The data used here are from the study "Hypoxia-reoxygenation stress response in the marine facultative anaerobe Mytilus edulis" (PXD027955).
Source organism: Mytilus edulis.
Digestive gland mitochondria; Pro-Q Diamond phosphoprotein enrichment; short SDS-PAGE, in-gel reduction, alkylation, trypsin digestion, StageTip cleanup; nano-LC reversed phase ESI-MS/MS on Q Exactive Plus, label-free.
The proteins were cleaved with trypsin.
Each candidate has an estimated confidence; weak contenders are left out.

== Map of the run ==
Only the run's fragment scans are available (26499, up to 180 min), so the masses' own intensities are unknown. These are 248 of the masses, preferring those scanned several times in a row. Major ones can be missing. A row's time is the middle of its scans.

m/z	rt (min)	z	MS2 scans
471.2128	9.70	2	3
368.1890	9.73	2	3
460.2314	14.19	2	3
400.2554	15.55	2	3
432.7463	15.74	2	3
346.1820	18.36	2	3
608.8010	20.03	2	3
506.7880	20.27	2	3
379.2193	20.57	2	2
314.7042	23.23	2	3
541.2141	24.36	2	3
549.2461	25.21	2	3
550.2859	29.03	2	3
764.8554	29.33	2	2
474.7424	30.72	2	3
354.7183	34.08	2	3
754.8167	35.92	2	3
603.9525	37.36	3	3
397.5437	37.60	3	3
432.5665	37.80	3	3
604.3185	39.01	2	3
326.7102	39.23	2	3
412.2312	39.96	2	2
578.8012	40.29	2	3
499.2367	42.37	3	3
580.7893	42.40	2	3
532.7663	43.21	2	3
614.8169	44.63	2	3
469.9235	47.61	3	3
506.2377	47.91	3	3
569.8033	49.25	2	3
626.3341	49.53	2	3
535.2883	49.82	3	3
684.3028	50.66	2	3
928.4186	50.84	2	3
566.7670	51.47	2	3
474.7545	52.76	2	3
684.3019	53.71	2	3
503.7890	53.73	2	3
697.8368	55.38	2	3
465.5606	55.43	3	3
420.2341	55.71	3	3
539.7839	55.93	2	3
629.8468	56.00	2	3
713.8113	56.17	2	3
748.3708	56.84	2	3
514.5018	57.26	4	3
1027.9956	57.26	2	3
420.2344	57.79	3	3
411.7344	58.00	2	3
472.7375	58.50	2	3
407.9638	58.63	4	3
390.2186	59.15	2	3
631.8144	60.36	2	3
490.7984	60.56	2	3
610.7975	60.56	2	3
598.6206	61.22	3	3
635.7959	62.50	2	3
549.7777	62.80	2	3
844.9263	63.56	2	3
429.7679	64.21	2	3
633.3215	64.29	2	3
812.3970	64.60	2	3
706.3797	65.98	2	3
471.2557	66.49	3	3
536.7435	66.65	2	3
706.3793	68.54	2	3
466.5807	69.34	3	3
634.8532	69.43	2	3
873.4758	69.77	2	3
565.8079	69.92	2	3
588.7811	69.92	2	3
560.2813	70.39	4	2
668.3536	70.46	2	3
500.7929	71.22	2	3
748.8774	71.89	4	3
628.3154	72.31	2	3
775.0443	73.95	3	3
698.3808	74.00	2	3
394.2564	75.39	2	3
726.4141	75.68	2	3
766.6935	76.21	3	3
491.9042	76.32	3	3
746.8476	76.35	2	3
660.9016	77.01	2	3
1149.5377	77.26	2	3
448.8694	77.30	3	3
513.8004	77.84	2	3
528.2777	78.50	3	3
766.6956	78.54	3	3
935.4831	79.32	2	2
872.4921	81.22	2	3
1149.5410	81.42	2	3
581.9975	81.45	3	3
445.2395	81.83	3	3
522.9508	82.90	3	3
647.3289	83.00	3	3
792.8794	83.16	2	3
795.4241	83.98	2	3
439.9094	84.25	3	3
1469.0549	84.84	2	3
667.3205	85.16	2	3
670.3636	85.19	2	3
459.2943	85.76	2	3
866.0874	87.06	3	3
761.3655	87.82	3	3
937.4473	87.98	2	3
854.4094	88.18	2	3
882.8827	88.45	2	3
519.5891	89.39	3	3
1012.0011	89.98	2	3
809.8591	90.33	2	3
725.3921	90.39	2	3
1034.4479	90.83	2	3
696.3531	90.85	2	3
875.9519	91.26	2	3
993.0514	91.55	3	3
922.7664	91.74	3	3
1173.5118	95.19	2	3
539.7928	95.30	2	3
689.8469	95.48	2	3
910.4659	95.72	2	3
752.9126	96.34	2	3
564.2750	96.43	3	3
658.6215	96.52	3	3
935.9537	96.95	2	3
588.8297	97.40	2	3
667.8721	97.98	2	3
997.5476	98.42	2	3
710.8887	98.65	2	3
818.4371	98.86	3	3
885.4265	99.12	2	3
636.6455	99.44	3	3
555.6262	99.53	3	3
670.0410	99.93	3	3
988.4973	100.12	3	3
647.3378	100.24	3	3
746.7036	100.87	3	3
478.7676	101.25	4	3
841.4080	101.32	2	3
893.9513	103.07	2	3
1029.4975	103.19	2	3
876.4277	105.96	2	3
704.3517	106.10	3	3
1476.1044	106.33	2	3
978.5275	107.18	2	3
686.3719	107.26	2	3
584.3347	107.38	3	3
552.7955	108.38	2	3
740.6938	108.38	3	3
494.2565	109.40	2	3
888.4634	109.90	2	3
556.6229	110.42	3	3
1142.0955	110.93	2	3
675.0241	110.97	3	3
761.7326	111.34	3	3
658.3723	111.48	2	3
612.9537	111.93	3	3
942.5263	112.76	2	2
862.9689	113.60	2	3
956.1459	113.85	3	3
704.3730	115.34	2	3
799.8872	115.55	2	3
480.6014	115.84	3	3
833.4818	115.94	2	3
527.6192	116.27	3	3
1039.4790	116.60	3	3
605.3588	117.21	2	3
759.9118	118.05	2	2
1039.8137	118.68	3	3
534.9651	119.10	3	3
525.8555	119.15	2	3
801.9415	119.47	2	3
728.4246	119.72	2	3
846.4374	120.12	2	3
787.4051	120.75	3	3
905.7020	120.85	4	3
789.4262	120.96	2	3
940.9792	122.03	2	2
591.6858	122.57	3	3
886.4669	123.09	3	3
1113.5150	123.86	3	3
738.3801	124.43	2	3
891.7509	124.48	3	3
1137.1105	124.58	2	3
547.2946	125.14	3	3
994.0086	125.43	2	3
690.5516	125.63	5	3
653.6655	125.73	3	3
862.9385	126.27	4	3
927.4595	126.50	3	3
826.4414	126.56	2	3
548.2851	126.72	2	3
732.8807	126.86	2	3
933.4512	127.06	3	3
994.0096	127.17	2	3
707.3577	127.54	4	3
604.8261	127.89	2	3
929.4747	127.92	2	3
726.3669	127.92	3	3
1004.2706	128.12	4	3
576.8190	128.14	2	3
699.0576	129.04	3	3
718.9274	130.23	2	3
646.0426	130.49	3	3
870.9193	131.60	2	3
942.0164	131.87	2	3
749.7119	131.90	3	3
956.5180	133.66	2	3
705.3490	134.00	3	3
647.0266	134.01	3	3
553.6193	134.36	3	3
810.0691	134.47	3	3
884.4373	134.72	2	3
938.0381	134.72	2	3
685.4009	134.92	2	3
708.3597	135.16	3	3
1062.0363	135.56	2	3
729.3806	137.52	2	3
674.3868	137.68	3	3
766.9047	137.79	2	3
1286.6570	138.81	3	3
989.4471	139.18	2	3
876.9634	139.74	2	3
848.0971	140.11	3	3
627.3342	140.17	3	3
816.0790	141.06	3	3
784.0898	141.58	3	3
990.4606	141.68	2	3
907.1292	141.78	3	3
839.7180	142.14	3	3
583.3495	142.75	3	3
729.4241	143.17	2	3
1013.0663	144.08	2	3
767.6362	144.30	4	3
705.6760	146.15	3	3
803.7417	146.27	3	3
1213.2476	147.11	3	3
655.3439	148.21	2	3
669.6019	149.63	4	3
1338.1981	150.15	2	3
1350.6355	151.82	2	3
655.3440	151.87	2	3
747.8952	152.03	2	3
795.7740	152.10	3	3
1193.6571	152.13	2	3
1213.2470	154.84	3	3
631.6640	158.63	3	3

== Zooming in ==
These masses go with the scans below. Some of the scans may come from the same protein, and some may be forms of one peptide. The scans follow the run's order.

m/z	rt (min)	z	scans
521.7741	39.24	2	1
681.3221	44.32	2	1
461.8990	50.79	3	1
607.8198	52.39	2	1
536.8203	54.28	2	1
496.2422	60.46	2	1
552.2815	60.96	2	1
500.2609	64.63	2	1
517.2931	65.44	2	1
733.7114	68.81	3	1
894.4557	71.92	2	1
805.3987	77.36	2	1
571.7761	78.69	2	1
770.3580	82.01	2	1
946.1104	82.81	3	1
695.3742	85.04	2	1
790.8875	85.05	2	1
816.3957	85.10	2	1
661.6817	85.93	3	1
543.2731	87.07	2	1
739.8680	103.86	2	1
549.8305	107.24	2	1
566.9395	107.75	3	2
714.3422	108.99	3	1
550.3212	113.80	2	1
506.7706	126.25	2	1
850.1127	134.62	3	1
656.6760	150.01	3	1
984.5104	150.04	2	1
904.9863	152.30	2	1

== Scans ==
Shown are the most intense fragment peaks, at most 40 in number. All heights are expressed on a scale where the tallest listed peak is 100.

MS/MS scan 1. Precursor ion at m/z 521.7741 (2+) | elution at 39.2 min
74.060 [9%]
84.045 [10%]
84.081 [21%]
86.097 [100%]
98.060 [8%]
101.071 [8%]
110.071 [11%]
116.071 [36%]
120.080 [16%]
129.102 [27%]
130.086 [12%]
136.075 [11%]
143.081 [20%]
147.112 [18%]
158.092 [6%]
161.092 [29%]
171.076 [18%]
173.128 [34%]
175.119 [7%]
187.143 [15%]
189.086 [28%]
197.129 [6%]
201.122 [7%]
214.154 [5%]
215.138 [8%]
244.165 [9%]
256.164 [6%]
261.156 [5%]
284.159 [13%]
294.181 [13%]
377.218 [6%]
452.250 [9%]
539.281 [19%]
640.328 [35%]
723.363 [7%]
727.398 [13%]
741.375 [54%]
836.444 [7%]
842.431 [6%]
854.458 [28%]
First choice: TVDPGEVTPK - good, 90%
Source protein: ALS2 (MEDL_54296, A0A8S3UIG8)
Labelled peaks: 74.060 a1+; 84.045 E-H2O immonium; 84.081 K-NH3 immonium; 129.102 y1-H2O+; 130.086 y1-NH3+; 147.112 y1+; 173.128 a2+; 201.122 b2+; 244.165 y2+; 727.398 y7+

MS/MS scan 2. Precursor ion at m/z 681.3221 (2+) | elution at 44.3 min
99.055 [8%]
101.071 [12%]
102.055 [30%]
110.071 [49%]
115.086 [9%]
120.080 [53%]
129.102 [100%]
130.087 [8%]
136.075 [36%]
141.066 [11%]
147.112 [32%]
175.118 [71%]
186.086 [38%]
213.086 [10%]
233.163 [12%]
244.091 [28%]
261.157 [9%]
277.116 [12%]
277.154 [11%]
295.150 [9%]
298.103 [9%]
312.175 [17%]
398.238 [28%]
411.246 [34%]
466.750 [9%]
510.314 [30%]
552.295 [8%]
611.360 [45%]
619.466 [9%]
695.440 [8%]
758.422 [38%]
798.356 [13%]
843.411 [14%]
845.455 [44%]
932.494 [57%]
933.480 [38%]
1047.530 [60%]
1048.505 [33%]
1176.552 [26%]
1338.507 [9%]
First choice: ANEDSSFTVVHR - firm, 99%
Source protein: Nicotinic receptor-associated protein 1,Protein BONZAI 1,Protein BONZAI 2,Copine-5,Copine-8,Copine-1,Copine-2,Copine-A,Copine-4,Cop ine-9,Copine-7,Copine-6,Protein BONZAI 3,Copine-3 (MEDL_65607, A0A8S3V7M3)
Labelled peaks: 102.055 E immonium; 110.071 H immonium; 120.080 F immonium; 175.118 y1+; 186.086 b2+; 244.091 internal NE; 295.150 y2-NH3+; 298.103 b3-NH3+; 312.175 y2+; 411.246 y3+; 466.750 y8++; 510.314 y4+; 611.360 y5+; 758.422 y6+; 845.455 y7+; 932.494 y8+; 1047.530 y9+; 1176.552 y10+

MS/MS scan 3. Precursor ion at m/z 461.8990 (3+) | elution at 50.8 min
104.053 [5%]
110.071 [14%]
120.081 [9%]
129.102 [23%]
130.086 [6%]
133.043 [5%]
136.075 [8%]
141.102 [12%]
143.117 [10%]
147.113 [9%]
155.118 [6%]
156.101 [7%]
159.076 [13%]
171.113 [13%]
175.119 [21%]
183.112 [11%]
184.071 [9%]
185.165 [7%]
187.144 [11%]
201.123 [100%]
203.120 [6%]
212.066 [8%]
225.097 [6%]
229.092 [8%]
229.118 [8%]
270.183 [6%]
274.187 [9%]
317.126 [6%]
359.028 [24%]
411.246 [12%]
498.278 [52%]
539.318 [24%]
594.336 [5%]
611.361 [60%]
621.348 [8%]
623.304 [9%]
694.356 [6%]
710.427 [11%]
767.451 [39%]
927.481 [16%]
First choice: DLNNC[Carbamidomethyl]GVISHVR - firm, 99%
Source protein: Allantoate amidinohydrolase (MEDL_66158, A0A8S3VM00)
Labelled peaks: 110.071 H immonium; 133.043 C(cam) immonium; 175.119 y1+; 201.123 a2+; 225.097 internal SH; 229.092 internal NN; 229.118 b2+; 270.183 internal GVI; 274.187 y2+; 317.126 internal C[Carbamidomethyl]GV; 411.246 y3+; 498.278 y4+; 594.336 y5-NH3+; 611.361 y5+; 710.427 y6+; 767.451 y7+; 927.481 y8+

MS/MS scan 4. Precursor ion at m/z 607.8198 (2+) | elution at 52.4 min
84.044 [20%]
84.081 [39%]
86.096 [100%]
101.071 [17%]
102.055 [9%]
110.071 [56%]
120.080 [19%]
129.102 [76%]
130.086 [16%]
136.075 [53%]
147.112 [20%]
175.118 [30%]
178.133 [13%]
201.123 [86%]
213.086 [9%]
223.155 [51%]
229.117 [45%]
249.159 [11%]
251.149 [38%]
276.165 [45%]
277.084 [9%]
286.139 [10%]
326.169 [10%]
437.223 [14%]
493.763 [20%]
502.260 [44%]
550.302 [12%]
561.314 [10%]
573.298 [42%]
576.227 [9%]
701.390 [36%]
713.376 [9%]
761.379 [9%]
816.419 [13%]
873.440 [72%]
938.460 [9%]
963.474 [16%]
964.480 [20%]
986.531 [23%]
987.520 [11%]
First choice: DLLGDKAPETR - firm, 99%
Source protein: Phospholipase A2 (MEDL_16786, A0A8S3R3C6)
Labelled peaks: 84.044 E-H2O immonium; 84.081 K-NH3 immonium; 86.096 L/I immonium; 102.055 E immonium; 175.118 y1+; 201.123 a2+; 229.117 b2+; 276.165 y2+; 286.139 internal LGD; 437.223 y8++; 493.763 y9++; 502.260 y4+; 550.302 y10++; 573.298 y5+; 701.390 y6+; 713.376 b7+; 816.419 y7+; 873.440 y8+; 986.531 y9+

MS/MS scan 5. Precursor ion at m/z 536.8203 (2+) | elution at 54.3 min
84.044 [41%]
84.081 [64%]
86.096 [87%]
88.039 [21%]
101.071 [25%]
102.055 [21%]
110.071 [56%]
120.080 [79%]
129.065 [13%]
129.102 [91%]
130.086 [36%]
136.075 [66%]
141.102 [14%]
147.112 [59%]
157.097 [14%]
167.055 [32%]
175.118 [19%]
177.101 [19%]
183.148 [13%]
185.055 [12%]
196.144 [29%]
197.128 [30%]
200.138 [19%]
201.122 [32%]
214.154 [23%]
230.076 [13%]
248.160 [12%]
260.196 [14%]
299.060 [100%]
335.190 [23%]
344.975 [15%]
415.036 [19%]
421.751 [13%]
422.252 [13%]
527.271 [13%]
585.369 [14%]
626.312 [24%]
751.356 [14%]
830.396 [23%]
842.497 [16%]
First choice: VGSSQLALVAK - tentative, 60%; none of these - tentative, 40%
Source protein: Translation initiation factor eIF2B subunit delta (MEDL_36418, A0A8S3SQD3), if the peptide is right
Labelled peaks: 84.044 Q-NH3 immonium; 84.081 K-NH3 immonium; 86.096 L/I immonium; 101.071 Q immonium; 129.102 a2+; 130.086 y1-NH3+; 147.112 y1+; 157.097 b2+; 200.138 y2-H2O+; 201.122 y2-NH3+; 626.312 b7-NH3+

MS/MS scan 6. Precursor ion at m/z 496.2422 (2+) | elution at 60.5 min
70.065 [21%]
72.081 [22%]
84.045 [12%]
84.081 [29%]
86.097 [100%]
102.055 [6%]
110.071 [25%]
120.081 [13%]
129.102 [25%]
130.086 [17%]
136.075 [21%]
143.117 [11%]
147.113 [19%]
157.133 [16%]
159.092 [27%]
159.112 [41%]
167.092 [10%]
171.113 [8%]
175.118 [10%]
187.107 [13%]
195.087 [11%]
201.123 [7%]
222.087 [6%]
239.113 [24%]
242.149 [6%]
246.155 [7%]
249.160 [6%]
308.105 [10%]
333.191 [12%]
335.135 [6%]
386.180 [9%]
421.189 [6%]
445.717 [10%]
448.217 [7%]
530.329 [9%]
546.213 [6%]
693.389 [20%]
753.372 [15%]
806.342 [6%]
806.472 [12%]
First choice: THFC[Carbamidomethyl]LWK - firm, 99%
Source protein: Uncharacterized protein (MEDL_27822, A0A8S3SAE8)
Labelled peaks: 84.081 K-NH3 immonium; 86.097 L/I immonium; 110.071 H immonium; 120.081 F immonium; 129.102 y1-H2O+; 130.086 y1-NH3+; 147.113 y1+; 159.092 W immonium; 239.113 b2+; 308.105 internal FC[Carbamidomethyl]; 333.191 y2+; 386.180 b3+; 421.189 internal FC[Carbamidomethyl]L; 445.717 y6++; 546.213 b4+; 753.372 y5+

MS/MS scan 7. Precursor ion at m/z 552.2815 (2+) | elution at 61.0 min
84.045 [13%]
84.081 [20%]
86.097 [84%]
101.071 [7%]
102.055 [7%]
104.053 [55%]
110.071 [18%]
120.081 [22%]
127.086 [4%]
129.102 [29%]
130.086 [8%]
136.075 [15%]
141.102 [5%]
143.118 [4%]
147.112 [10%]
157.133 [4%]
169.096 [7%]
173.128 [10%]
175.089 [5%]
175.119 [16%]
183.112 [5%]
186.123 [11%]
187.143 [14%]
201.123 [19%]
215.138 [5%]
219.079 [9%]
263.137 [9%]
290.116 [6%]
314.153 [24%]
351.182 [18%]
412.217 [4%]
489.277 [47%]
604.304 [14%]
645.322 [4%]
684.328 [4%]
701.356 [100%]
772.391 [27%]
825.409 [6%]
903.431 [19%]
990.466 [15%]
First choice: LSMAPDGGISR - firm, 99%
Source protein: Allantoate amidinohydrolase (MEDL_66158, A0A8S3VM00)
Labelled peaks: 86.097 L/I immonium; 104.053 M immonium; 141.102 internal AP-CO; 169.096 internal AP; 173.128 a2+; 175.119 y1+; 183.112 b2-H2O+; 201.123 b2+; 219.079 internal SM; 290.116 internal SMA; 314.153 b3-H2O+; 351.182 y7++; 489.277 y5+; 604.304 y6+; 684.328 y7-NH3+; 701.356 y7+; 772.391 y8+; 903.431 y9+; 990.466 y10+

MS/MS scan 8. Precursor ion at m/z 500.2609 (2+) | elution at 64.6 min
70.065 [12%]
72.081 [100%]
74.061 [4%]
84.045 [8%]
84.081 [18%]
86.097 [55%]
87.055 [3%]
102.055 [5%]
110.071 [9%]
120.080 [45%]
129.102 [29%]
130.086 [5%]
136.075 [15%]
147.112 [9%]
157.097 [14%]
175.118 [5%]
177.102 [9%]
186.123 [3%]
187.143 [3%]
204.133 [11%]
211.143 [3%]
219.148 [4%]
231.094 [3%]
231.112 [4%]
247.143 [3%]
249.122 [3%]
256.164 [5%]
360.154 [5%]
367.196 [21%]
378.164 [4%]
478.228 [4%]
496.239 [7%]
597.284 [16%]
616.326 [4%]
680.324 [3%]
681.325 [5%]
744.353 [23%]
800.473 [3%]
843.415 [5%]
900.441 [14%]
First choice: VGVFTEYGK - firm, 99%
Source protein: Allantoate amidinohydrolase (MEDL_66158, A0A8S3VM00)
Labelled peaks: 72.081 V immonium; 74.061 T immonium; 84.045 E-H2O immonium; 84.081 K-NH3 immonium; 102.055 E immonium; 120.080 F immonium; 129.102 a2+; 130.086 y1-NH3+; 136.075 Y immonium; 147.112 y1+; 157.097 b2+; 186.123 y2-H2O+; 204.133 y2+; 219.148 internal VF-CO; 231.094 internal TE; 231.112 internal FT-H2O; 247.143 internal VF; 249.122 internal FT; 256.164 b3+; 360.154 internal FTE-H2O; 367.196 y3+; 378.164 internal FTE; 478.228 y4-H2O+; 496.239 y4+; 597.284 y5+; 744.353 y6+; 843.415 y7+; 900.441 y8+

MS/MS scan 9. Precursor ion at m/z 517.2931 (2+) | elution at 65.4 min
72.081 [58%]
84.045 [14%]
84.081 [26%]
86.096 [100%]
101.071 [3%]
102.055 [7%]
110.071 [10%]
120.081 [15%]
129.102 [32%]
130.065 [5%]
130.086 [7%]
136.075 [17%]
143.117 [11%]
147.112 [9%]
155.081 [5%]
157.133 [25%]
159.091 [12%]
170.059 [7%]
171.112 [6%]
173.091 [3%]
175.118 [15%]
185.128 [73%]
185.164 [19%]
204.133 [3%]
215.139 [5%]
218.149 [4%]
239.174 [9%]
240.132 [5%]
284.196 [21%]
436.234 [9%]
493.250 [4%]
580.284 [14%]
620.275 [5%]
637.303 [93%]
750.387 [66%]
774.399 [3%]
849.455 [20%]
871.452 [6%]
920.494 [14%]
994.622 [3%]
First choice: IAVIGSGGGFR - firm, 99%
Source protein: Phospholipase A2 (MEDL_16786, A0A8S3R3C6)
Labelled peaks: 72.081 V immonium; 86.096 L/I immonium; 120.081 F immonium; 143.117 internal AV-CO; 157.133 a2+; 171.112 internal AV; 175.118 y1+; 185.128 b2+; 284.196 b3+; 493.250 y5+; 580.284 y6+; 620.275 y7-NH3+; 637.303 y7+; 750.387 y8+; 849.455 y9+; 920.494 y10+

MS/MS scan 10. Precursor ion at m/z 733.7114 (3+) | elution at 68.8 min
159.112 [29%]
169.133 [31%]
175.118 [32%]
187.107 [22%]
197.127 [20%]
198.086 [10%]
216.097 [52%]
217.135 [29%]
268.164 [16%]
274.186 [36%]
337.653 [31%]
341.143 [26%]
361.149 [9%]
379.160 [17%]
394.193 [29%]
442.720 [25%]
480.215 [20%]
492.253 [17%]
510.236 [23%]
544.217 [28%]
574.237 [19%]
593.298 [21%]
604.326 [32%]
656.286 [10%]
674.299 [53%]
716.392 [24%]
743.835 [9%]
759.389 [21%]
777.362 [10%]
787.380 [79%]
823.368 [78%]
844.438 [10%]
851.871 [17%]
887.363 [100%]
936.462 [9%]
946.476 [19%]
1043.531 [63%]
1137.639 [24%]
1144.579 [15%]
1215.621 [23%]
First choice: HGHGVGEIPVATPDQVSLQEK picked at isotope +1 - good, 90%
Source protein: Cytochrome b561 domain-containing protein (MEDL_32161, A0A8S3SIF0)
Labelled peaks: 268.164 internal PVA; 337.653 b7++; 341.143 internal PDQ; 394.193 b8++; 442.720 b9++; 492.253 b10++; 604.326 y5+; 656.286 b7-H2O+; 674.299 b7+; 759.389 a8+; 787.380 b8+; 946.476 y8+; 1043.531 y9+; 1144.579 y10+; 1215.621 y11+

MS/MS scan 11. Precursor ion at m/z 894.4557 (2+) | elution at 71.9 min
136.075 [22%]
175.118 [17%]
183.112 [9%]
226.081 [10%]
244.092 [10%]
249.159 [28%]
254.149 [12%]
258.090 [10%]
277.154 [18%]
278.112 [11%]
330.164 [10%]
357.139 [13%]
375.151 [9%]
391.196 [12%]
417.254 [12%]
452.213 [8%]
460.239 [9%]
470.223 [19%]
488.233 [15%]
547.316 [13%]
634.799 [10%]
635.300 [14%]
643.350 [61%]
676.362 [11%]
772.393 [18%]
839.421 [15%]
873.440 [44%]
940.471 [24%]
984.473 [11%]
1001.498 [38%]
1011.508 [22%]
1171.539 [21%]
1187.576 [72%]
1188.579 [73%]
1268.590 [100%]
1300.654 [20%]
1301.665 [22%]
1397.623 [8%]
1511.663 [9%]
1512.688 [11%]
First choice: LSASEIWQTEPENKR - good, 90%
Source protein: Amine oxidase (MEDL_63363, A0A8S3VA73)
Labelled peaks: 175.118 y1+; 183.112 b2-H2O+; 226.081 internal EN-H2O; 244.092 internal EN; 254.149 b3-H2O+; 330.164 internal SEI; 375.151 internal SASE; 417.254 y3+; 460.239 a5+; 470.223 b5-H2O+; 488.233 b5+; 643.350 y5+; 772.393 y6+; 873.440 y7+; 984.473 y8-NH3+; 1001.498 y8+; 1187.576 y9+; 1188.579 y9+ isotope; 1300.654 y10+; 1301.665 y10+ isotope
Apparently also in the isolation window: LYNEPC[Carbamidomethyl]ATYETASLR (2+, m/z 894.41): 277.154 b2+; 391.196 b3+; 547.316 y5+; 676.362 y6+; 839.421 y7+; 940.471 y8+; 1011.508 y9+; 1171.539 y10+; 1268.590 y11+; 1397.623 y12+

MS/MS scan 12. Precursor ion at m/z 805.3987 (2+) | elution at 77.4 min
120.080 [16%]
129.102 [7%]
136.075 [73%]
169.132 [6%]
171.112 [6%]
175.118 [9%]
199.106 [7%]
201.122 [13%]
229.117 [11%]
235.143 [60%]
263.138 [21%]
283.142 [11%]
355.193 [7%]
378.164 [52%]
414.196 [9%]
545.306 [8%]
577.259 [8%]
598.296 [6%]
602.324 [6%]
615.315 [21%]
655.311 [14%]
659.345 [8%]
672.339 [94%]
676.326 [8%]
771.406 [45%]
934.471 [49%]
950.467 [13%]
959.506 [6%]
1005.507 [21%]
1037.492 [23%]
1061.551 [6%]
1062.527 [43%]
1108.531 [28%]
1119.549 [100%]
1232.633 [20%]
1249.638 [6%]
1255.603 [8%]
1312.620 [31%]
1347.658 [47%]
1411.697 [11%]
First choice: YVDLGGAYVGPTQNR - firm, 99%
Source protein: Amine oxidase (MEDL_63363, A0A8S3VA73)
Labelled peaks: 136.075 Y immonium; 171.112 internal LG; 175.118 y1+; 199.106 internal PT; 201.122 internal DL-CO; 229.117 internal DL; 235.143 a2+; 263.138 b2+; 355.193 internal VGPT; 378.164 b3+; 598.296 y5-NH3+; 615.315 y5+; 655.311 y6-NH3+; 672.339 y6+; 676.326 b7+; 771.406 y7+; 934.471 y8+; 1005.507 y9+; 1062.527 y10+; 1119.549 y11+; 1232.633 y12+; 1347.658 y13+

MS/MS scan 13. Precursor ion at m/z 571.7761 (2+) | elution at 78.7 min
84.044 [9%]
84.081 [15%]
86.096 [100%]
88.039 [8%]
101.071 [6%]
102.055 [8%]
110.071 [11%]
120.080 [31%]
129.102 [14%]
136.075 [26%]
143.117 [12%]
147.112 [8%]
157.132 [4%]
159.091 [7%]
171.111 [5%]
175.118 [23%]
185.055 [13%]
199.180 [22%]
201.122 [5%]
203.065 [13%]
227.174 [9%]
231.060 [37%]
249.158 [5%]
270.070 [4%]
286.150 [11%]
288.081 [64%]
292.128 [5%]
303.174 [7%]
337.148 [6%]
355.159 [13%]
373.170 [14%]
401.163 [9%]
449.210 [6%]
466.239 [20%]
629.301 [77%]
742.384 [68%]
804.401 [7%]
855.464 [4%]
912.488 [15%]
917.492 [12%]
First choice: DDGLIYYQR - firm, 99%
Source protein: Alpha/beta hydrolase fold-3 domain-containing protein (MEDL_12315, A0A8S3QRD0)
Labelled peaks: 84.044 Q-NH3 immonium; 86.096 L/I immonium; 88.039 a1+; 101.071 Q immonium; 136.075 Y immonium; 143.117 internal GL-CO; 171.111 internal GL; 175.118 y1+; 199.180 internal LI-CO; 203.065 a2+; 227.174 internal LI; 231.060 b2+; 270.070 b3-H2O+; 286.150 y2-NH3+; 288.081 b3+; 292.128 internal YQ; 303.174 y2+; 373.170 a4+; 401.163 b4+; 449.210 y3-NH3+; 466.239 y3+; 629.301 y4+; 742.384 y5+; 855.464 y6+; 912.488 y7+

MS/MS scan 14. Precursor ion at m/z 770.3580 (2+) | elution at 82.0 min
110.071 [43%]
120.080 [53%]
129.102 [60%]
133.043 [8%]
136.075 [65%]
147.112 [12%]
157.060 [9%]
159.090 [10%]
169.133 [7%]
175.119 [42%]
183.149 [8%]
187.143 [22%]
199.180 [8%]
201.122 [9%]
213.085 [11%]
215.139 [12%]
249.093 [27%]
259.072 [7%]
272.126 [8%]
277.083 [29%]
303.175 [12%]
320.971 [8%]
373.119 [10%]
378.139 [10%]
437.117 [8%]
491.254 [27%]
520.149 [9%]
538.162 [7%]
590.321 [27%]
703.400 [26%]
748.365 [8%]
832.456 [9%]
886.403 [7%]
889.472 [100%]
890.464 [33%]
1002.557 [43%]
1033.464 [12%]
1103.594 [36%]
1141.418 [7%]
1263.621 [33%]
First choice: M[Oxidation]EC[Carbamidomethyl]TLGEIVASGTR - firm, 99%
Source protein: Nicotinic receptor-associated protein 1,Protein BONZAI 1,Protein BONZAI 2,Copine-5,Copine-8,Copine-1,Copine-2,Copine-A,Copine-4,Cop ine-9,Copine-7,Copine-6,Protein BONZAI 3,Copine-3 (MEDL_65607, A0A8S3V7M3)
Labelled peaks: 133.043 C(cam) immonium; 175.119 y1+; 187.143 internal TL-CO; 213.085 b2-CH4SO+; 215.139 internal TL; 249.093 a2+; 259.072 b2-H2O+; 277.083 b2+; 437.117 b3+; 491.254 y5+; 520.149 b4-H2O+; 538.162 b4+; 590.321 y6+; 703.400 y7+; 832.456 y8+; 889.472 y9+; 1002.557 y10+; 1103.594 y11+; 1263.621 y12+

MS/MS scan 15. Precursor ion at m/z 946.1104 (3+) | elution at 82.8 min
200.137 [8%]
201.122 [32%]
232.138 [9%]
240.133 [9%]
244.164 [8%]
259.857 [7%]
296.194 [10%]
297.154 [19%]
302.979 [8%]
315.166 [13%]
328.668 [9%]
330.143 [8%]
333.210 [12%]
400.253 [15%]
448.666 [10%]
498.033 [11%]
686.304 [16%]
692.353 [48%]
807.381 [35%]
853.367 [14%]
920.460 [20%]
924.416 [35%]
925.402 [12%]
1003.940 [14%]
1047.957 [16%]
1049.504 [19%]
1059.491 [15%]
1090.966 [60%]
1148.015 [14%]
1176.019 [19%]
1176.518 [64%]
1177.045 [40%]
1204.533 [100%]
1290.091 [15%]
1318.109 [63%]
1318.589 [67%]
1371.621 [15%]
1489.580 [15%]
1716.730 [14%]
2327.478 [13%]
First choice: SIGGLGGLSSPREEDESDELDSSNASVK picked at isotope +1 - good, 90%
Source protein: Phospholipase A2 (MEDL_16786, A0A8S3R3C6)
Labelled peaks: 201.122 b2+; 240.133 b3-H2O+; 297.154 b4-H2O+; 315.166 b4+; 333.210 y3+; 692.353 y7+; 807.381 y8+; 920.460 y9+; 1003.940 y18++; 1049.504 y10+; 1090.966 y20++; 1176.019 y22++; 1176.518 y22++ isotope; 1204.533 y23++; 1318.109 y26++

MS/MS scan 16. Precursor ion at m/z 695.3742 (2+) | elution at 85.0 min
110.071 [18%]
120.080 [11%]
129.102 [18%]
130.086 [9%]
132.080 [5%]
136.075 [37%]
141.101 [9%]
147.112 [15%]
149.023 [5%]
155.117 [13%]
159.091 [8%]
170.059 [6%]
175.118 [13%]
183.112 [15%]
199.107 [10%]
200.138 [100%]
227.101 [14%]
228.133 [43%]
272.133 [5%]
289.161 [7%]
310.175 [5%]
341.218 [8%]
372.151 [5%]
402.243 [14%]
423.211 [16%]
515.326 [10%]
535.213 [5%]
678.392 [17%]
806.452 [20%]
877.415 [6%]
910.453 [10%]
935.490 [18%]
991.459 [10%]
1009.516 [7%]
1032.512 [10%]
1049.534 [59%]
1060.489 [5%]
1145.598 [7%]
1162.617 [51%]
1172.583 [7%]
First choice: NIINEQYILNR - firm, 99%
Source protein: Very long-chain specific acyl-CoA dehydrogenase, mitochondrial (MEDL_37717, A0A8S3T6B8)
Labelled peaks: 136.075 Y immonium; 175.118 y1+; 200.138 a2+; 228.133 b2+; 272.133 y2-NH3+; 289.161 y2+; 341.218 b3+; 372.151 internal NEQ; 402.243 y3+; 515.326 y4+; 535.213 internal NEQY; 678.392 y5+; 806.452 y6+; 935.490 y7+; 1032.512 y8-NH3+; 1049.534 y8+; 1145.598 y9-NH3+; 1162.617 y9+

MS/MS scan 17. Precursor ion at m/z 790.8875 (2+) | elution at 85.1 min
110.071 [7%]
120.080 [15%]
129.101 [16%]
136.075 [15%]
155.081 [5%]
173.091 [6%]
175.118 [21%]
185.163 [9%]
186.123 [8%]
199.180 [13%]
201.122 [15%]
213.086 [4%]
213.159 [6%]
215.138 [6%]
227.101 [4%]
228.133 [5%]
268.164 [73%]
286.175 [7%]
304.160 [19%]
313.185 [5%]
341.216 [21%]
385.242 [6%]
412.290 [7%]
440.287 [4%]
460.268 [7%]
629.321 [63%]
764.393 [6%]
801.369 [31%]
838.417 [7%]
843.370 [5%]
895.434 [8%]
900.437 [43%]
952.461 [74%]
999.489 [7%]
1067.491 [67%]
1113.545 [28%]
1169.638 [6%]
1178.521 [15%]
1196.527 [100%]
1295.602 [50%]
First choice: ATIVEDGGTNYWVR - firm, 99%
Source protein: Cytochrome b561 domain-containing protein (MEDL_32161, A0A8S3SIF0)
Labelled peaks: 136.075 Y immonium; 155.081 b2-H2O+; 173.091 b2+; 175.118 y1+; 185.163 internal IV-CO; 213.159 internal IV; 215.138 internal TI; 268.164 b3-H2O+; 286.175 b3+; 385.242 b4+; 460.268 y3+; 838.417 y6+; 895.434 y7+; 952.461 y8+; 1067.491 y9+; 1178.521 y10-H2O+; 1196.527 y10+; 1295.602 y11+

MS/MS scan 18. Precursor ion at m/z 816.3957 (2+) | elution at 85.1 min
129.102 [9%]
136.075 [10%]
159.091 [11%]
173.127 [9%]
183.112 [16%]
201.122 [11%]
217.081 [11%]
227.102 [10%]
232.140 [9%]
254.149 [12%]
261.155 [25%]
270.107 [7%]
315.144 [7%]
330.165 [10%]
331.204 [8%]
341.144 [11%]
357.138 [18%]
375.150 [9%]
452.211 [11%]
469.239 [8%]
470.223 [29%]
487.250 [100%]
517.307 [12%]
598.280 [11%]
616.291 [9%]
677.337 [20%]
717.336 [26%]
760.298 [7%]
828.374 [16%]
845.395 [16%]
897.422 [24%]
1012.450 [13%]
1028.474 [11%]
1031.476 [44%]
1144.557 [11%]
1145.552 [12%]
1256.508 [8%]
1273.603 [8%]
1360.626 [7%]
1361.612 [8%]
Against scan 11, the neutral mass is about 156.12 Da lighter. Moved by the same mass: scan 11's y7+ to 717.336 (y6+ here), y8+ to 845.395 (y7+ here), y9+ to 1031.476 (y8+ here), y10+ to 1144.557 (y9+ here).
First choice: LSASEIWQTEPENK - firm, 99%
Source protein: Amine oxidase (MEDL_63363, A0A8S3VA73)
Labelled peaks: 129.102 y1-H2O+; 159.091 W immonium; 173.127 a2+; 183.112 b2-H2O+; 201.122 b2+; 217.081 internal SE; 227.102 internal EP; 254.149 b3-H2O+; 261.155 y2+; 315.144 internal WQ; 330.165 internal SEI; 341.144 internal PEN; 375.150 internal SASE; 469.239 y4-H2O+; 470.223 b5-H2O+; 487.250 y4+; 598.280 y5-H2O+; 616.291 y5+; 717.336 y6+; 828.374 y7-NH3+; 845.395 y7+; 1031.476 y8+; 1144.557 y9+; 1145.552 b10+; 1273.603 y10+; 1360.626 y11+

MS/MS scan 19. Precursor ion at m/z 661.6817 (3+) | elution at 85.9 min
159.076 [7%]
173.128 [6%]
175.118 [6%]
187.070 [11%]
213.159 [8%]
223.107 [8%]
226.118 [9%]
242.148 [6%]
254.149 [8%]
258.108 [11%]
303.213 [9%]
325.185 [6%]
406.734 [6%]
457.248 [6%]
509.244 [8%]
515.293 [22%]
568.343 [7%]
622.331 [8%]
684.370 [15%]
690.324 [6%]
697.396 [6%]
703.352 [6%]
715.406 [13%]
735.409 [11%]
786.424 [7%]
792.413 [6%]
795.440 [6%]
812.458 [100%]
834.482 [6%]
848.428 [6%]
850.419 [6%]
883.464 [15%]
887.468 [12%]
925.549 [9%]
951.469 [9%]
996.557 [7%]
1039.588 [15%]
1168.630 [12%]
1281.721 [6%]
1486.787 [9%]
First choice: ASIQAAC[Carbamidomethyl]LENLPSLPDRK - firm, 99%
Source protein: Allantoate amidinohydrolase (MEDL_66158, A0A8S3VM00)
Labelled peaks: 159.076 b2+; 242.148 internal IQ; 254.149 b3-H2O+; 303.213 y2+; 325.185 internal NLP; 406.734 y7++; 515.293 y4+; 697.396 y6-H2O+; 715.406 y6+; 792.413 y14++; 795.440 y7-NH3+; 812.458 y7+; 925.549 y8+; 1039.588 y9+; 1168.630 y10+; 1281.721 y11+

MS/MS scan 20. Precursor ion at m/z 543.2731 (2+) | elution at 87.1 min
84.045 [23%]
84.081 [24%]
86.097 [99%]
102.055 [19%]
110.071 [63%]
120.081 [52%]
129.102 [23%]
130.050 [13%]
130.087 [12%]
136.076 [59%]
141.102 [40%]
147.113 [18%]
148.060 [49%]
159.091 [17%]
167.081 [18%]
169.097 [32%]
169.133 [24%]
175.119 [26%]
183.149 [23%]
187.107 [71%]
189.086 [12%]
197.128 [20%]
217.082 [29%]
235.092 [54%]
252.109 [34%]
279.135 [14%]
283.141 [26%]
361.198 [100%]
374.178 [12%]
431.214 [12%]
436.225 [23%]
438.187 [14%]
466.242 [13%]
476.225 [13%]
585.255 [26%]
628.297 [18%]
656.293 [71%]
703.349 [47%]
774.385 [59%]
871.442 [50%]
First choice: DVPANLDWR - firm, 99%
Source protein: Cathepsin L1,Cysteine proteinase 3 (MEDL_65547, A0A8S3VG42)
Labelled peaks: 86.097 L/I immonium; 159.091 W immonium; 175.119 y1+; 187.107 a2+; 283.141 internal PAN; 361.198 y2+; 436.225 y7++; 476.225 y3+; 703.349 y5+; 774.385 y6+; 871.442 y7+

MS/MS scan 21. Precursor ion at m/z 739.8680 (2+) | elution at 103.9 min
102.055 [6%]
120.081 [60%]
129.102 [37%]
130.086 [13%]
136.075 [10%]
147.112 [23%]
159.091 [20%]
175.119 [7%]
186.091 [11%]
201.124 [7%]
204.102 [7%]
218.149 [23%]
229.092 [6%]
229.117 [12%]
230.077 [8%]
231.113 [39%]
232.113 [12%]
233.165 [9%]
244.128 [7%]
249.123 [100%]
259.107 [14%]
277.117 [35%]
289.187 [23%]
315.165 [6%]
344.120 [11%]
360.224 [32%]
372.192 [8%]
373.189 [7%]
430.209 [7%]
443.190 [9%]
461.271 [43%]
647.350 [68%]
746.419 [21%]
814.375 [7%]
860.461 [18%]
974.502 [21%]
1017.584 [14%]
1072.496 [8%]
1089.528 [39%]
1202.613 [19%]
First choice: EFLDNNVWTAAAK - firm, 99%
Source protein: Amine oxidase (MEDL_63363, A0A8S3VA73)
Labelled peaks: 102.055 a1+; 120.081 F immonium; 129.102 y1-H2O+; 130.086 y1-NH3+; 147.112 y1+; 159.091 W immonium; 201.124 y2-NH3+; 218.149 y2+; 229.092 internal NN; 229.117 internal LD; 230.077 internal DN; 244.128 internal TAA; 249.123 a2+; 259.107 b2-H2O+; 277.117 b2+; 289.187 y3+; 315.165 internal TAAA; 344.120 internal DNN; 360.224 y4+; 372.192 b3-H2O+; 430.209 internal WTAA; 443.190 internal DNNV; 461.271 y5+; 647.350 y6+; 746.419 y7+; 814.375 b7-H2O+; 860.461 y8+; 974.502 y9+; 1072.496 y10-NH3+; 1089.528 y10+; 1202.613 y11+

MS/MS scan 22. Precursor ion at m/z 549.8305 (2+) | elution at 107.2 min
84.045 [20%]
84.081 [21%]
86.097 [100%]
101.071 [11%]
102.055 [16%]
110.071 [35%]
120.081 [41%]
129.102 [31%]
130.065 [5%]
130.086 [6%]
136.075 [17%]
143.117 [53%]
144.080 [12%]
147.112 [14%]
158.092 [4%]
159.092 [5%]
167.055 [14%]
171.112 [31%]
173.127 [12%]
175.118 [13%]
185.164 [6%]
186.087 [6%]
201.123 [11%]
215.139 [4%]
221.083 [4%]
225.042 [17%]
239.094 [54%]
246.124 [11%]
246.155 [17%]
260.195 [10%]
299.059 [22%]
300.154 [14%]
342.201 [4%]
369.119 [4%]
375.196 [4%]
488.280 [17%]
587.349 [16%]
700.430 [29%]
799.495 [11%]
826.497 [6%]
First choice: GIEVLVLEAR - firm, 99%
Source protein: Amine oxidase (MEDL_63363, A0A8S3VA73)
Labelled peaks: 84.045 E-H2O immonium; 86.097 L/I immonium; 102.055 E immonium; 143.117 a2+; 158.092 y1-NH3+; 171.112 b2+; 175.118 y1+; 246.155 y2+; 300.154 b3+; 342.201 y6-NH3++; 375.196 y3+; 488.280 y4+; 587.349 y5+; 700.430 y6+; 799.495 y7+

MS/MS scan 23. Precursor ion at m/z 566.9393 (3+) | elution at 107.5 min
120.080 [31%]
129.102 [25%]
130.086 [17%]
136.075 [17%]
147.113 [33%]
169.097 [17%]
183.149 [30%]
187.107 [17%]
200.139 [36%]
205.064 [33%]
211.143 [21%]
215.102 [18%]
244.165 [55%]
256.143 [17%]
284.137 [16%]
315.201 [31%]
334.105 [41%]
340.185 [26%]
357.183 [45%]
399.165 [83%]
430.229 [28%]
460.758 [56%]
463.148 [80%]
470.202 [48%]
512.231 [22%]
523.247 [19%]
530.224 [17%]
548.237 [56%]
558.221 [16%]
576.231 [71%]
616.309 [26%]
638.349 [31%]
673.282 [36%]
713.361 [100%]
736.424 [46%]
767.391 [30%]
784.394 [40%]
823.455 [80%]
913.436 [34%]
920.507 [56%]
First choice: M[Oxidation]GEEIPLEAPWDAPK - firm, 99%
Source protein: Amine oxidase (MEDL_63363, A0A8S3VA73)
Labelled peaks: 129.102 y1-H2O+; 130.086 y1-NH3+; 147.113 y1+; 169.097 internal AP; 183.149 internal IP-CO; 205.064 b2+; 211.143 internal IP; 244.165 y2+; 256.143 internal PW-CO; 284.137 internal PW; 315.201 y3+; 334.105 b3+; 340.185 internal EIP; 357.183 y6++; 399.165 internal PWD; 430.229 y4+; 463.148 b4+; 470.202 internal APWD; 512.231 b5-CH4SO+; 548.237 a5+; 558.221 b5-H2O+; 576.231 b5+; 616.309 y5+; 673.282 b6+; 713.361 y6+; 784.394 y7+; 913.436 y8+

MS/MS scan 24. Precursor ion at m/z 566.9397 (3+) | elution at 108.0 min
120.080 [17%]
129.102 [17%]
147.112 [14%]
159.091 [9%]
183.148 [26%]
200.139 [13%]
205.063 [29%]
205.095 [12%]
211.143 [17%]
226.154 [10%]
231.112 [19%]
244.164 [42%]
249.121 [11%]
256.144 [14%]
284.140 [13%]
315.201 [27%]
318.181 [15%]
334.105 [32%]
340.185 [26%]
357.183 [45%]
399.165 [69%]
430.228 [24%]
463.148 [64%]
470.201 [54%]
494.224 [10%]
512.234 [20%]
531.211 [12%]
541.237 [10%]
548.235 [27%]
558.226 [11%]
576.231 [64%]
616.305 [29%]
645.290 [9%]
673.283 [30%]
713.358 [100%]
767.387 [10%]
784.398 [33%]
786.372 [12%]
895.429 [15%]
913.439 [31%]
The same precursor as scan 23. Shared peaks include scan 23's y2+, y3+, y4+, y5+, y6+, y6++, y7+ and y8+.
First choice: M[Oxidation]GEEIPLEAPWDAPK - firm, 99%
Source protein: Amine oxidase (MEDL_63363, A0A8S3VA73)
Labelled peaks: 129.102 y1-H2O+; 147.112 y1+; 159.091 W immonium; 183.148 internal IP-CO; 205.063 b2+; 211.143 internal IP; 226.154 y2-H2O+; 244.164 y2+; 256.144 internal PW-CO; 284.140 internal PW; 315.201 y3+; 334.105 b3+; 340.185 internal EIP; 357.183 y6++; 399.165 internal PWD; 430.228 y4+; 463.148 b4+; 470.201 internal APWD; 512.234 b5-CH4SO+; 548.235 a5+; 558.226 b5-H2O+; 576.231 b5+; 616.305 y5+; 645.290 a6+; 673.283 b6+; 713.358 y6+; 784.398 y7+; 786.372 b7+; 895.429 y8-H2O+; 913.439 y8+

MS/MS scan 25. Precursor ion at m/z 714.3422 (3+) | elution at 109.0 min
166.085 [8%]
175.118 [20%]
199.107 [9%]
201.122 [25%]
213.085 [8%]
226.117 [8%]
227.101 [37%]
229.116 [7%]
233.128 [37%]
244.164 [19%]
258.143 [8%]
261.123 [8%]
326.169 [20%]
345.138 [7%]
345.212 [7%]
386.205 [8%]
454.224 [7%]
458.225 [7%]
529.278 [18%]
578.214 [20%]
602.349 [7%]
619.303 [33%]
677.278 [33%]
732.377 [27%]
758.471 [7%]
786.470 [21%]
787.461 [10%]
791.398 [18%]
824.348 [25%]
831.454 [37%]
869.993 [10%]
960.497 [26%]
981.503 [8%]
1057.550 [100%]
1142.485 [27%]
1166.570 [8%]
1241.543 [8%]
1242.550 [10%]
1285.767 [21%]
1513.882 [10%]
First choice: VM[Oxidation]SDEVFPYPEVLTNEQK - good, 90%
Source protein: Very long-chain specific acyl-CoA dehydrogenase, mitochondrial (MEDL_37717, A0A8S3T6B8)
Labelled peaks: 199.107 internal PE-CO; 201.122 internal EV-CO; 227.101 internal PE; 229.116 internal EV; 233.128 internal PY-CO; 258.143 y2-NH3+; 261.123 internal PY; 326.169 internal PEV; 345.138 internal TNE; 386.205 y3-H2O+; 458.225 internal LTNE; 529.278 y9++; 578.214 b5+; 619.303 y5+; 677.278 b6+; 824.348 b7+; 831.454 y7+; 960.497 y8+; 1057.550 y9+

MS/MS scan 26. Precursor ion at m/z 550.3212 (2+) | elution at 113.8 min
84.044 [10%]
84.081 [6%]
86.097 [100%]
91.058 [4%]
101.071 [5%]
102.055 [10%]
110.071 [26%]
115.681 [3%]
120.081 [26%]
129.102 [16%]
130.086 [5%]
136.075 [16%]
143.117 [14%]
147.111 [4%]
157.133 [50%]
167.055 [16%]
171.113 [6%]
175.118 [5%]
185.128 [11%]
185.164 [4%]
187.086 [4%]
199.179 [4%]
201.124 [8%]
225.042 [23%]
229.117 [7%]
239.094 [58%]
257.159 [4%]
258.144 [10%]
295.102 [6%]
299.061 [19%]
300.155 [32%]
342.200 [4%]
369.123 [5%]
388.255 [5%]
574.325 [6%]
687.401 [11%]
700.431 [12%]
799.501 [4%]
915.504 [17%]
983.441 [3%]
First choice: AIDLLDALQK - firm, 99%
Source protein: LIN7 (MEDL_50018, A0A8S3U9Q6)
Labelled peaks: 84.044 Q-NH3 immonium; 84.081 K-NH3 immonium; 86.097 L/I immonium; 101.071 Q immonium; 129.102 y1-H2O+; 130.086 y1-NH3+; 147.111 y1+; 157.133 a2+; 185.128 b2+; 201.124 internal ID-CO; 229.117 internal ID; 257.159 y2-H2O+; 258.144 y2-NH3+; 300.155 b3+; 342.200 internal IDL; 388.255 y3+; 574.325 y5+; 687.401 y6+; 915.504 y8+

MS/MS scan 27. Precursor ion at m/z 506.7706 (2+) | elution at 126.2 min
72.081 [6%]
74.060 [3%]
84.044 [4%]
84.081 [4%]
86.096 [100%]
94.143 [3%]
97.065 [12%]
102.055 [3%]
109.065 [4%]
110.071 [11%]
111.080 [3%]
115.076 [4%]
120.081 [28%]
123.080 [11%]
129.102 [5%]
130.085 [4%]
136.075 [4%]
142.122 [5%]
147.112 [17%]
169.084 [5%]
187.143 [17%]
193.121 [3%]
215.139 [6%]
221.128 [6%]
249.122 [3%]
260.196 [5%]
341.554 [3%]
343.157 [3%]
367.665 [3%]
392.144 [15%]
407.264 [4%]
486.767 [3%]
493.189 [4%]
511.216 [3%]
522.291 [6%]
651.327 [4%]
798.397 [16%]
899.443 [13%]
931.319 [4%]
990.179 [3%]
First choice: ITFEDFLK - firm, 99%
Source protein: Band 7 domain-containing protein (MEDL_38768, A0A8S3T469)
Labelled peaks: 74.060 T immonium; 84.044 E-H2O immonium; 84.081 K-NH3 immonium; 86.096 L/I immonium; 102.055 E immonium; 120.081 F immonium; 129.102 y1-H2O+; 130.085 y1-NH3+; 147.112 y1+; 187.143 a2+; 215.139 b2+; 221.128 internal TF-CO; 249.122 internal TF; 260.196 y2+; 392.144 internal FED; 407.264 y3+; 493.189 internal TFED; 522.291 y4+; 651.327 y5+; 798.397 y6+; 899.443 y7+

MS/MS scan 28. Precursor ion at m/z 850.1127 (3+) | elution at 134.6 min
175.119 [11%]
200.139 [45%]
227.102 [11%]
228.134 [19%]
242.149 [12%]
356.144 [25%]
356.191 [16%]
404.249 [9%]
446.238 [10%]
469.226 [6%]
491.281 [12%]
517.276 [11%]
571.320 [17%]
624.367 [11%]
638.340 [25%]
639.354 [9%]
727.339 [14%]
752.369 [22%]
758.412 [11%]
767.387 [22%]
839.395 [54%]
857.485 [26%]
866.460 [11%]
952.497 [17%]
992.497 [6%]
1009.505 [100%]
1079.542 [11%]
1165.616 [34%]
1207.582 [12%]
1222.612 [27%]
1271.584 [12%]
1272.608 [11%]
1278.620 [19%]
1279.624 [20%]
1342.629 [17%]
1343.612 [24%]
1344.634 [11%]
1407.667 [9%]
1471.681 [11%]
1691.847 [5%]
First choice: ALGAFGLQVPEELGGVGLSNTQYAR picked at isotope +1 - good, 90%
Source protein: Very long-chain specific acyl-CoA dehydrogenase, mitochondrial (MEDL_37717, A0A8S3T6B8)
Labelled peaks: 175.119 y1+; 200.139 internal QV-CO; 227.102 internal PE; 228.134 internal QV; 242.149 b3+; 356.144 internal PEE; 446.238 internal FGLQ; 469.226 internal PEEL; 517.276 b6+; 752.369 y6+; 758.412 b8+; 839.395 y7+; 857.485 b9+; 1009.505 y9+; 1222.612 y12+

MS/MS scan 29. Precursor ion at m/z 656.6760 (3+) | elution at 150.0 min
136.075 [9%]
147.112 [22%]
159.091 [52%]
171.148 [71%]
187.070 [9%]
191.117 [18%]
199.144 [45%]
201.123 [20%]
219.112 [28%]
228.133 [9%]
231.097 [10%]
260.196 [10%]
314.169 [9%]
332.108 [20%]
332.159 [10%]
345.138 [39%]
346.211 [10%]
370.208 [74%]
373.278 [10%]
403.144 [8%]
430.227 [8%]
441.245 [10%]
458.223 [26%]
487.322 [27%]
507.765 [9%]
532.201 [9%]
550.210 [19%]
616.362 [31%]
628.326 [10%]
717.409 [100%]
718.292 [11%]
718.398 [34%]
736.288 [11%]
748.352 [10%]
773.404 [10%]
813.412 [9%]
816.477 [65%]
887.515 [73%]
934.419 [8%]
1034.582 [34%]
First choice: VVFATDDWFAVTENLLK - firm, 99%
Source protein: Allantoate amidinohydrolase (MEDL_66158, A0A8S3VM00)
Labelled peaks: 147.112 y1+; 159.091 W immonium; 171.148 a2+; 191.117 internal FA-CO; 199.144 b2+; 201.123 internal VT; 219.112 internal FA; 228.133 internal NL; 231.097 internal TE; 260.196 y2+; 332.108 internal TDD; 345.138 internal TEN; 346.211 b3+; 373.278 y3+; 403.144 internal ATDD; 458.223 internal TENL; 487.322 y4+; 616.362 y5+; 717.409 y6+; 748.352 b7+; 816.477 y7+; 887.515 y8+; 934.419 b8+; 1034.582 y9+

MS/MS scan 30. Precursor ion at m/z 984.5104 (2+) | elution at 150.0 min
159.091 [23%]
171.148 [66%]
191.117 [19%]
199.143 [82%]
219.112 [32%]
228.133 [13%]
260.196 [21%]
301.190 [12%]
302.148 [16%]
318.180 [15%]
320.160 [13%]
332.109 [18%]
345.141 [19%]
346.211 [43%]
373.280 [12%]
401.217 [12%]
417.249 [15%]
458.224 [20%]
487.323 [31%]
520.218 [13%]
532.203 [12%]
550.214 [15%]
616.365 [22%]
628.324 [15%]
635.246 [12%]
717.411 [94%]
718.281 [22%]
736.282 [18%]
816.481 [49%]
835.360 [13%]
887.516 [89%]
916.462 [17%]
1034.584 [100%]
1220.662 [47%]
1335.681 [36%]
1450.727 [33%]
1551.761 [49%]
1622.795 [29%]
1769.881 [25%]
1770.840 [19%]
Same neutral mass as scan 29, at another charge and at about the same time. Shared peaks include that scan's y2+, y3+, y4+, y5+, y6+, y7+, y8+ and y9+.
First choice: VVFATDDWFAVTENLLK - firm, 99%
Source protein: Allantoate amidinohydrolase (MEDL_66158, A0A8S3VM00)
Labelled peaks: 159.091 W immonium; 171.148 a2+; 191.117 internal FA-CO; 199.143 b2+; 219.112 internal FA; 228.133 internal NL; 260.196 y2+; 302.148 internal FAT-H2O; 318.180 internal VFA; 320.160 internal FAT; 332.109 internal TDD; 345.141 internal TEN; 346.211 b3+; 373.280 y3+; 417.249 b4+; 458.224 internal TENL; 487.323 y4+; 520.218 internal DWFA; 616.365 y5+; 717.411 y6+; 816.481 y7+; 887.516 y8+; 1034.584 y9+; 1220.662 y10+; 1335.681 y11+; 1450.727 y12+; 1551.761 y13+; 1622.795 y14+; 1769.881 y15+

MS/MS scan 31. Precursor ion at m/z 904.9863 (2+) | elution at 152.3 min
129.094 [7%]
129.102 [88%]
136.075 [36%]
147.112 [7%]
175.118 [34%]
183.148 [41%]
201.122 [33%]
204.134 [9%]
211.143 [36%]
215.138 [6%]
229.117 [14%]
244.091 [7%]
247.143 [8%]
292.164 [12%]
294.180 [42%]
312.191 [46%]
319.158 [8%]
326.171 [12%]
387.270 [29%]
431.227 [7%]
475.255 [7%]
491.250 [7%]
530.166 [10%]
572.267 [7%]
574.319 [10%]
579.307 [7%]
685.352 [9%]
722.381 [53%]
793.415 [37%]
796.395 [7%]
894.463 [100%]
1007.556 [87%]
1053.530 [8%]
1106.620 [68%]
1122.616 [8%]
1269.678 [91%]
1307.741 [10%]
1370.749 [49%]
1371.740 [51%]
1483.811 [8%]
First choice: DLPLTYVLTAGYDVLR - good, 90%
Source protein: Alpha/beta hydrolase fold-3 domain-containing protein (MEDL_12315, A0A8S3QRD0)
Labelled peaks: 136.075 Y immonium; 175.118 y1+; 183.148 internal LP-CO; 201.122 a2+; 211.143 internal LP; 215.138 internal LT; 229.117 b2+; 294.180 internal PLT-H2O; 312.191 internal PLT; 326.171 b3+; 387.270 y3+; 475.255 internal PLTY; 491.250 internal YDVL; 574.319 internal PLTYV; 685.352 b6-H2O+; 722.381 y6+; 793.415 y7+; 894.463 y8+; 1007.556 y9+; 1106.620 y10+; 1269.678 y11+; 1483.811 y13+

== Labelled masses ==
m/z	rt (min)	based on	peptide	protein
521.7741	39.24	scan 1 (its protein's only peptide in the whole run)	TVDPGEVTPK	ALS2 (A0A8S3UIG8) (rests on one peptide)
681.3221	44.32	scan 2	ANEDSSFTVVHR	Nicotinic receptor-associated protein 1,Protein BONZAI 1,Protein BONZAI 2,Copine-5,Copine-8,Copine-1,Copine-2,Copine-A,Copine-4,Cop ine-9,Copine-7,Copine-6,Protein BONZAI 3,Copine-3 (A0A8S3V7M3)
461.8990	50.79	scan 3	DLNNC[Carbamidomethyl]GVISHVR	Allantoate amidinohydrolase (A0A8S3VM00)
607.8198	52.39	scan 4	DLLGDKAPETR	Phospholipase A2 (A0A8S3R3C6)
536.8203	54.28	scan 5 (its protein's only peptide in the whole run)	VGSSQLALVAK (uncertain)	Translation initiation factor eIF2B subunit delta (A0A8S3SQD3), if the peptide is right (rests on one peptide)
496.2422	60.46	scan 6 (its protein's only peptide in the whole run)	THFC[Carbamidomethyl]LWK	Uncharacterized protein (A0A8S3SAE8) (rests on one peptide)
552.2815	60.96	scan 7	LSMAPDGGISR	Allantoate amidinohydrolase (A0A8S3VM00)
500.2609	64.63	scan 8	VGVFTEYGK	Allantoate amidinohydrolase (A0A8S3VM00)
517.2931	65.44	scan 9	IAVIGSGGGFR	Phospholipase A2 (A0A8S3R3C6)
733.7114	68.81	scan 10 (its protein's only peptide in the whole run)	HGHGVGEIPVATPDQVSLQEK picked at isotope +1	Cytochrome b561 domain-containing protein (A0A8S3SIF0) (rests on one peptide)
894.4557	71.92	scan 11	LSASEIWQTEPENKR	Amine oxidase (A0A8S3VA73)
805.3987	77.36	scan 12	YVDLGGAYVGPTQNR	Amine oxidase (A0A8S3VA73)
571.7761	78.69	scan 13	DDGLIYYQR	Alpha/beta hydrolase fold-3 domain-containing protein (A0A8S3QRD0)
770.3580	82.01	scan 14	M[Oxidation]EC[Carbamidomethyl]TLGEIVASGTR	Nicotinic receptor-associated protein 1,Protein BONZAI 1,Protein BONZAI 2,Copine-5,Copine-8,Copine-1,Copine-2,Copine-A,Copine-4,Cop ine-9,Copine-7,Copine-6,Protein BONZAI 3,Copine-3 (A0A8S3V7M3)
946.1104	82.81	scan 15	SIGGLGGLSSPREEDESDELDSSNASVK picked at isotope +1	Phospholipase A2 (A0A8S3R3C6)
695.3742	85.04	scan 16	NIINEQYILNR	Very long-chain specific acyl-CoA dehydrogenase, mitochondrial (A0A8S3T6B8)
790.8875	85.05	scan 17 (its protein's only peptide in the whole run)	ATIVEDGGTNYWVR	Cytochrome b561 domain-containing protein (A0A8S3SIF0) (rests on one peptide)
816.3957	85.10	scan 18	LSASEIWQTEPENK	Amine oxidase (A0A8S3VA73)
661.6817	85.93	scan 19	ASIQAAC[Carbamidomethyl]LENLPSLPDRK	Allantoate amidinohydrolase (A0A8S3VM00)
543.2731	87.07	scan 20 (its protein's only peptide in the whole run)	DVPANLDWR	Cathepsin L1,Cysteine proteinase 3 (A0A8S3VG42) (rests on one peptide)
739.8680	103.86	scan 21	EFLDNNVWTAAAK	Amine oxidase (A0A8S3VA73)
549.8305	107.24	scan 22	GIEVLVLEAR	Amine oxidase (A0A8S3VA73)
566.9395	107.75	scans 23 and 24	M[Oxidation]GEEIPLEAPWDAPK	Amine oxidase (A0A8S3VA73)
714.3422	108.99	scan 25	VM[Oxidation]SDEVFPYPEVLTNEQK	Very long-chain specific acyl-CoA dehydrogenase, mitochondrial (A0A8S3T6B8)
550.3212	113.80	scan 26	AIDLLDALQK	LIN7 (A0A8S3U9Q6)
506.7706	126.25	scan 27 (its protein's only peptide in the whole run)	ITFEDFLK	Band 7 domain-containing protein (A0A8S3T469) (rests on one peptide)
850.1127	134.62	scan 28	ALGAFGLQVPEELGGVGLSNTQYAR picked at isotope +1	Very long-chain specific acyl-CoA dehydrogenase, mitochondrial (A0A8S3T6B8)
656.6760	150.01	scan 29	VVFATDDWFAVTENLLK	Allantoate amidinohydrolase (A0A8S3VM00)
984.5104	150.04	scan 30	VVFATDDWFAVTENLLK	Allantoate amidinohydrolase (A0A8S3VM00)
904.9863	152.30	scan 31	DLPLTYVLTAGYDVLR	Alpha/beta hydrolase fold-3 domain-containing protein (A0A8S3QRD0)

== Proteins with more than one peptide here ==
- Scans 2 and 14: 2 peptides of Nicotinic receptor-associated protein 1,Protein BONZAI 1,Protein BONZAI 2,Copine-5,Copine-8,Copine-1,Copine-2,Copine-A,Copine-4,Cop ine-9,Copine-7,Copine-6,Protein BONZAI 3,Copine-3 (MEDL_65607, A0A8S3V7M3). These scans cover residues 108-121 and 177-188 of its 562 residues.
- Scans 3, 7, 8, 19, 29 and 30: 5 peptides of Allantoate amidinohydrolase (MEDL_66158, A0A8S3VM00). These scans cover residues 30-46, 54-62, 108-125 and 351-373 of its 388 residues.
- Scans 4, 9 and 15: 3 peptides of Phospholipase A2 (MEDL_16786, A0A8S3R3C6). These scans cover residues 229-239, 245-255 and 874-901 of its 945 residues.
- Scans 10 and 17: 2 peptides of Cytochrome b561 domain-containing protein (MEDL_32161, A0A8S3SIF0). These scans cover residues 162-175 and 359-379 of its 621 residues.
- Scans 11, 12, 18, 21, 22, 23 and 24: 6 peptides of Amine oxidase (MEDL_63363, A0A8S3VA73). These scans cover residues 552-561, 578-592, 650-664, 675-687 and 866-880 of its 926 residues.
- Scans 13 and 31: 2 peptides of Alpha/beta hydrolase fold-3 domain-containing protein (MEDL_12315, A0A8S3QRD0). These scans cover residues 374-398 of its 446 residues.
- Scans 16, 25 and 28: 3 peptides of Very long-chain specific acyl-CoA dehydrogenase, mitochondrial (MEDL_37717, A0A8S3T6B8). These scans cover residues 77-94, 133-157 and 552-562 of its 649 residues.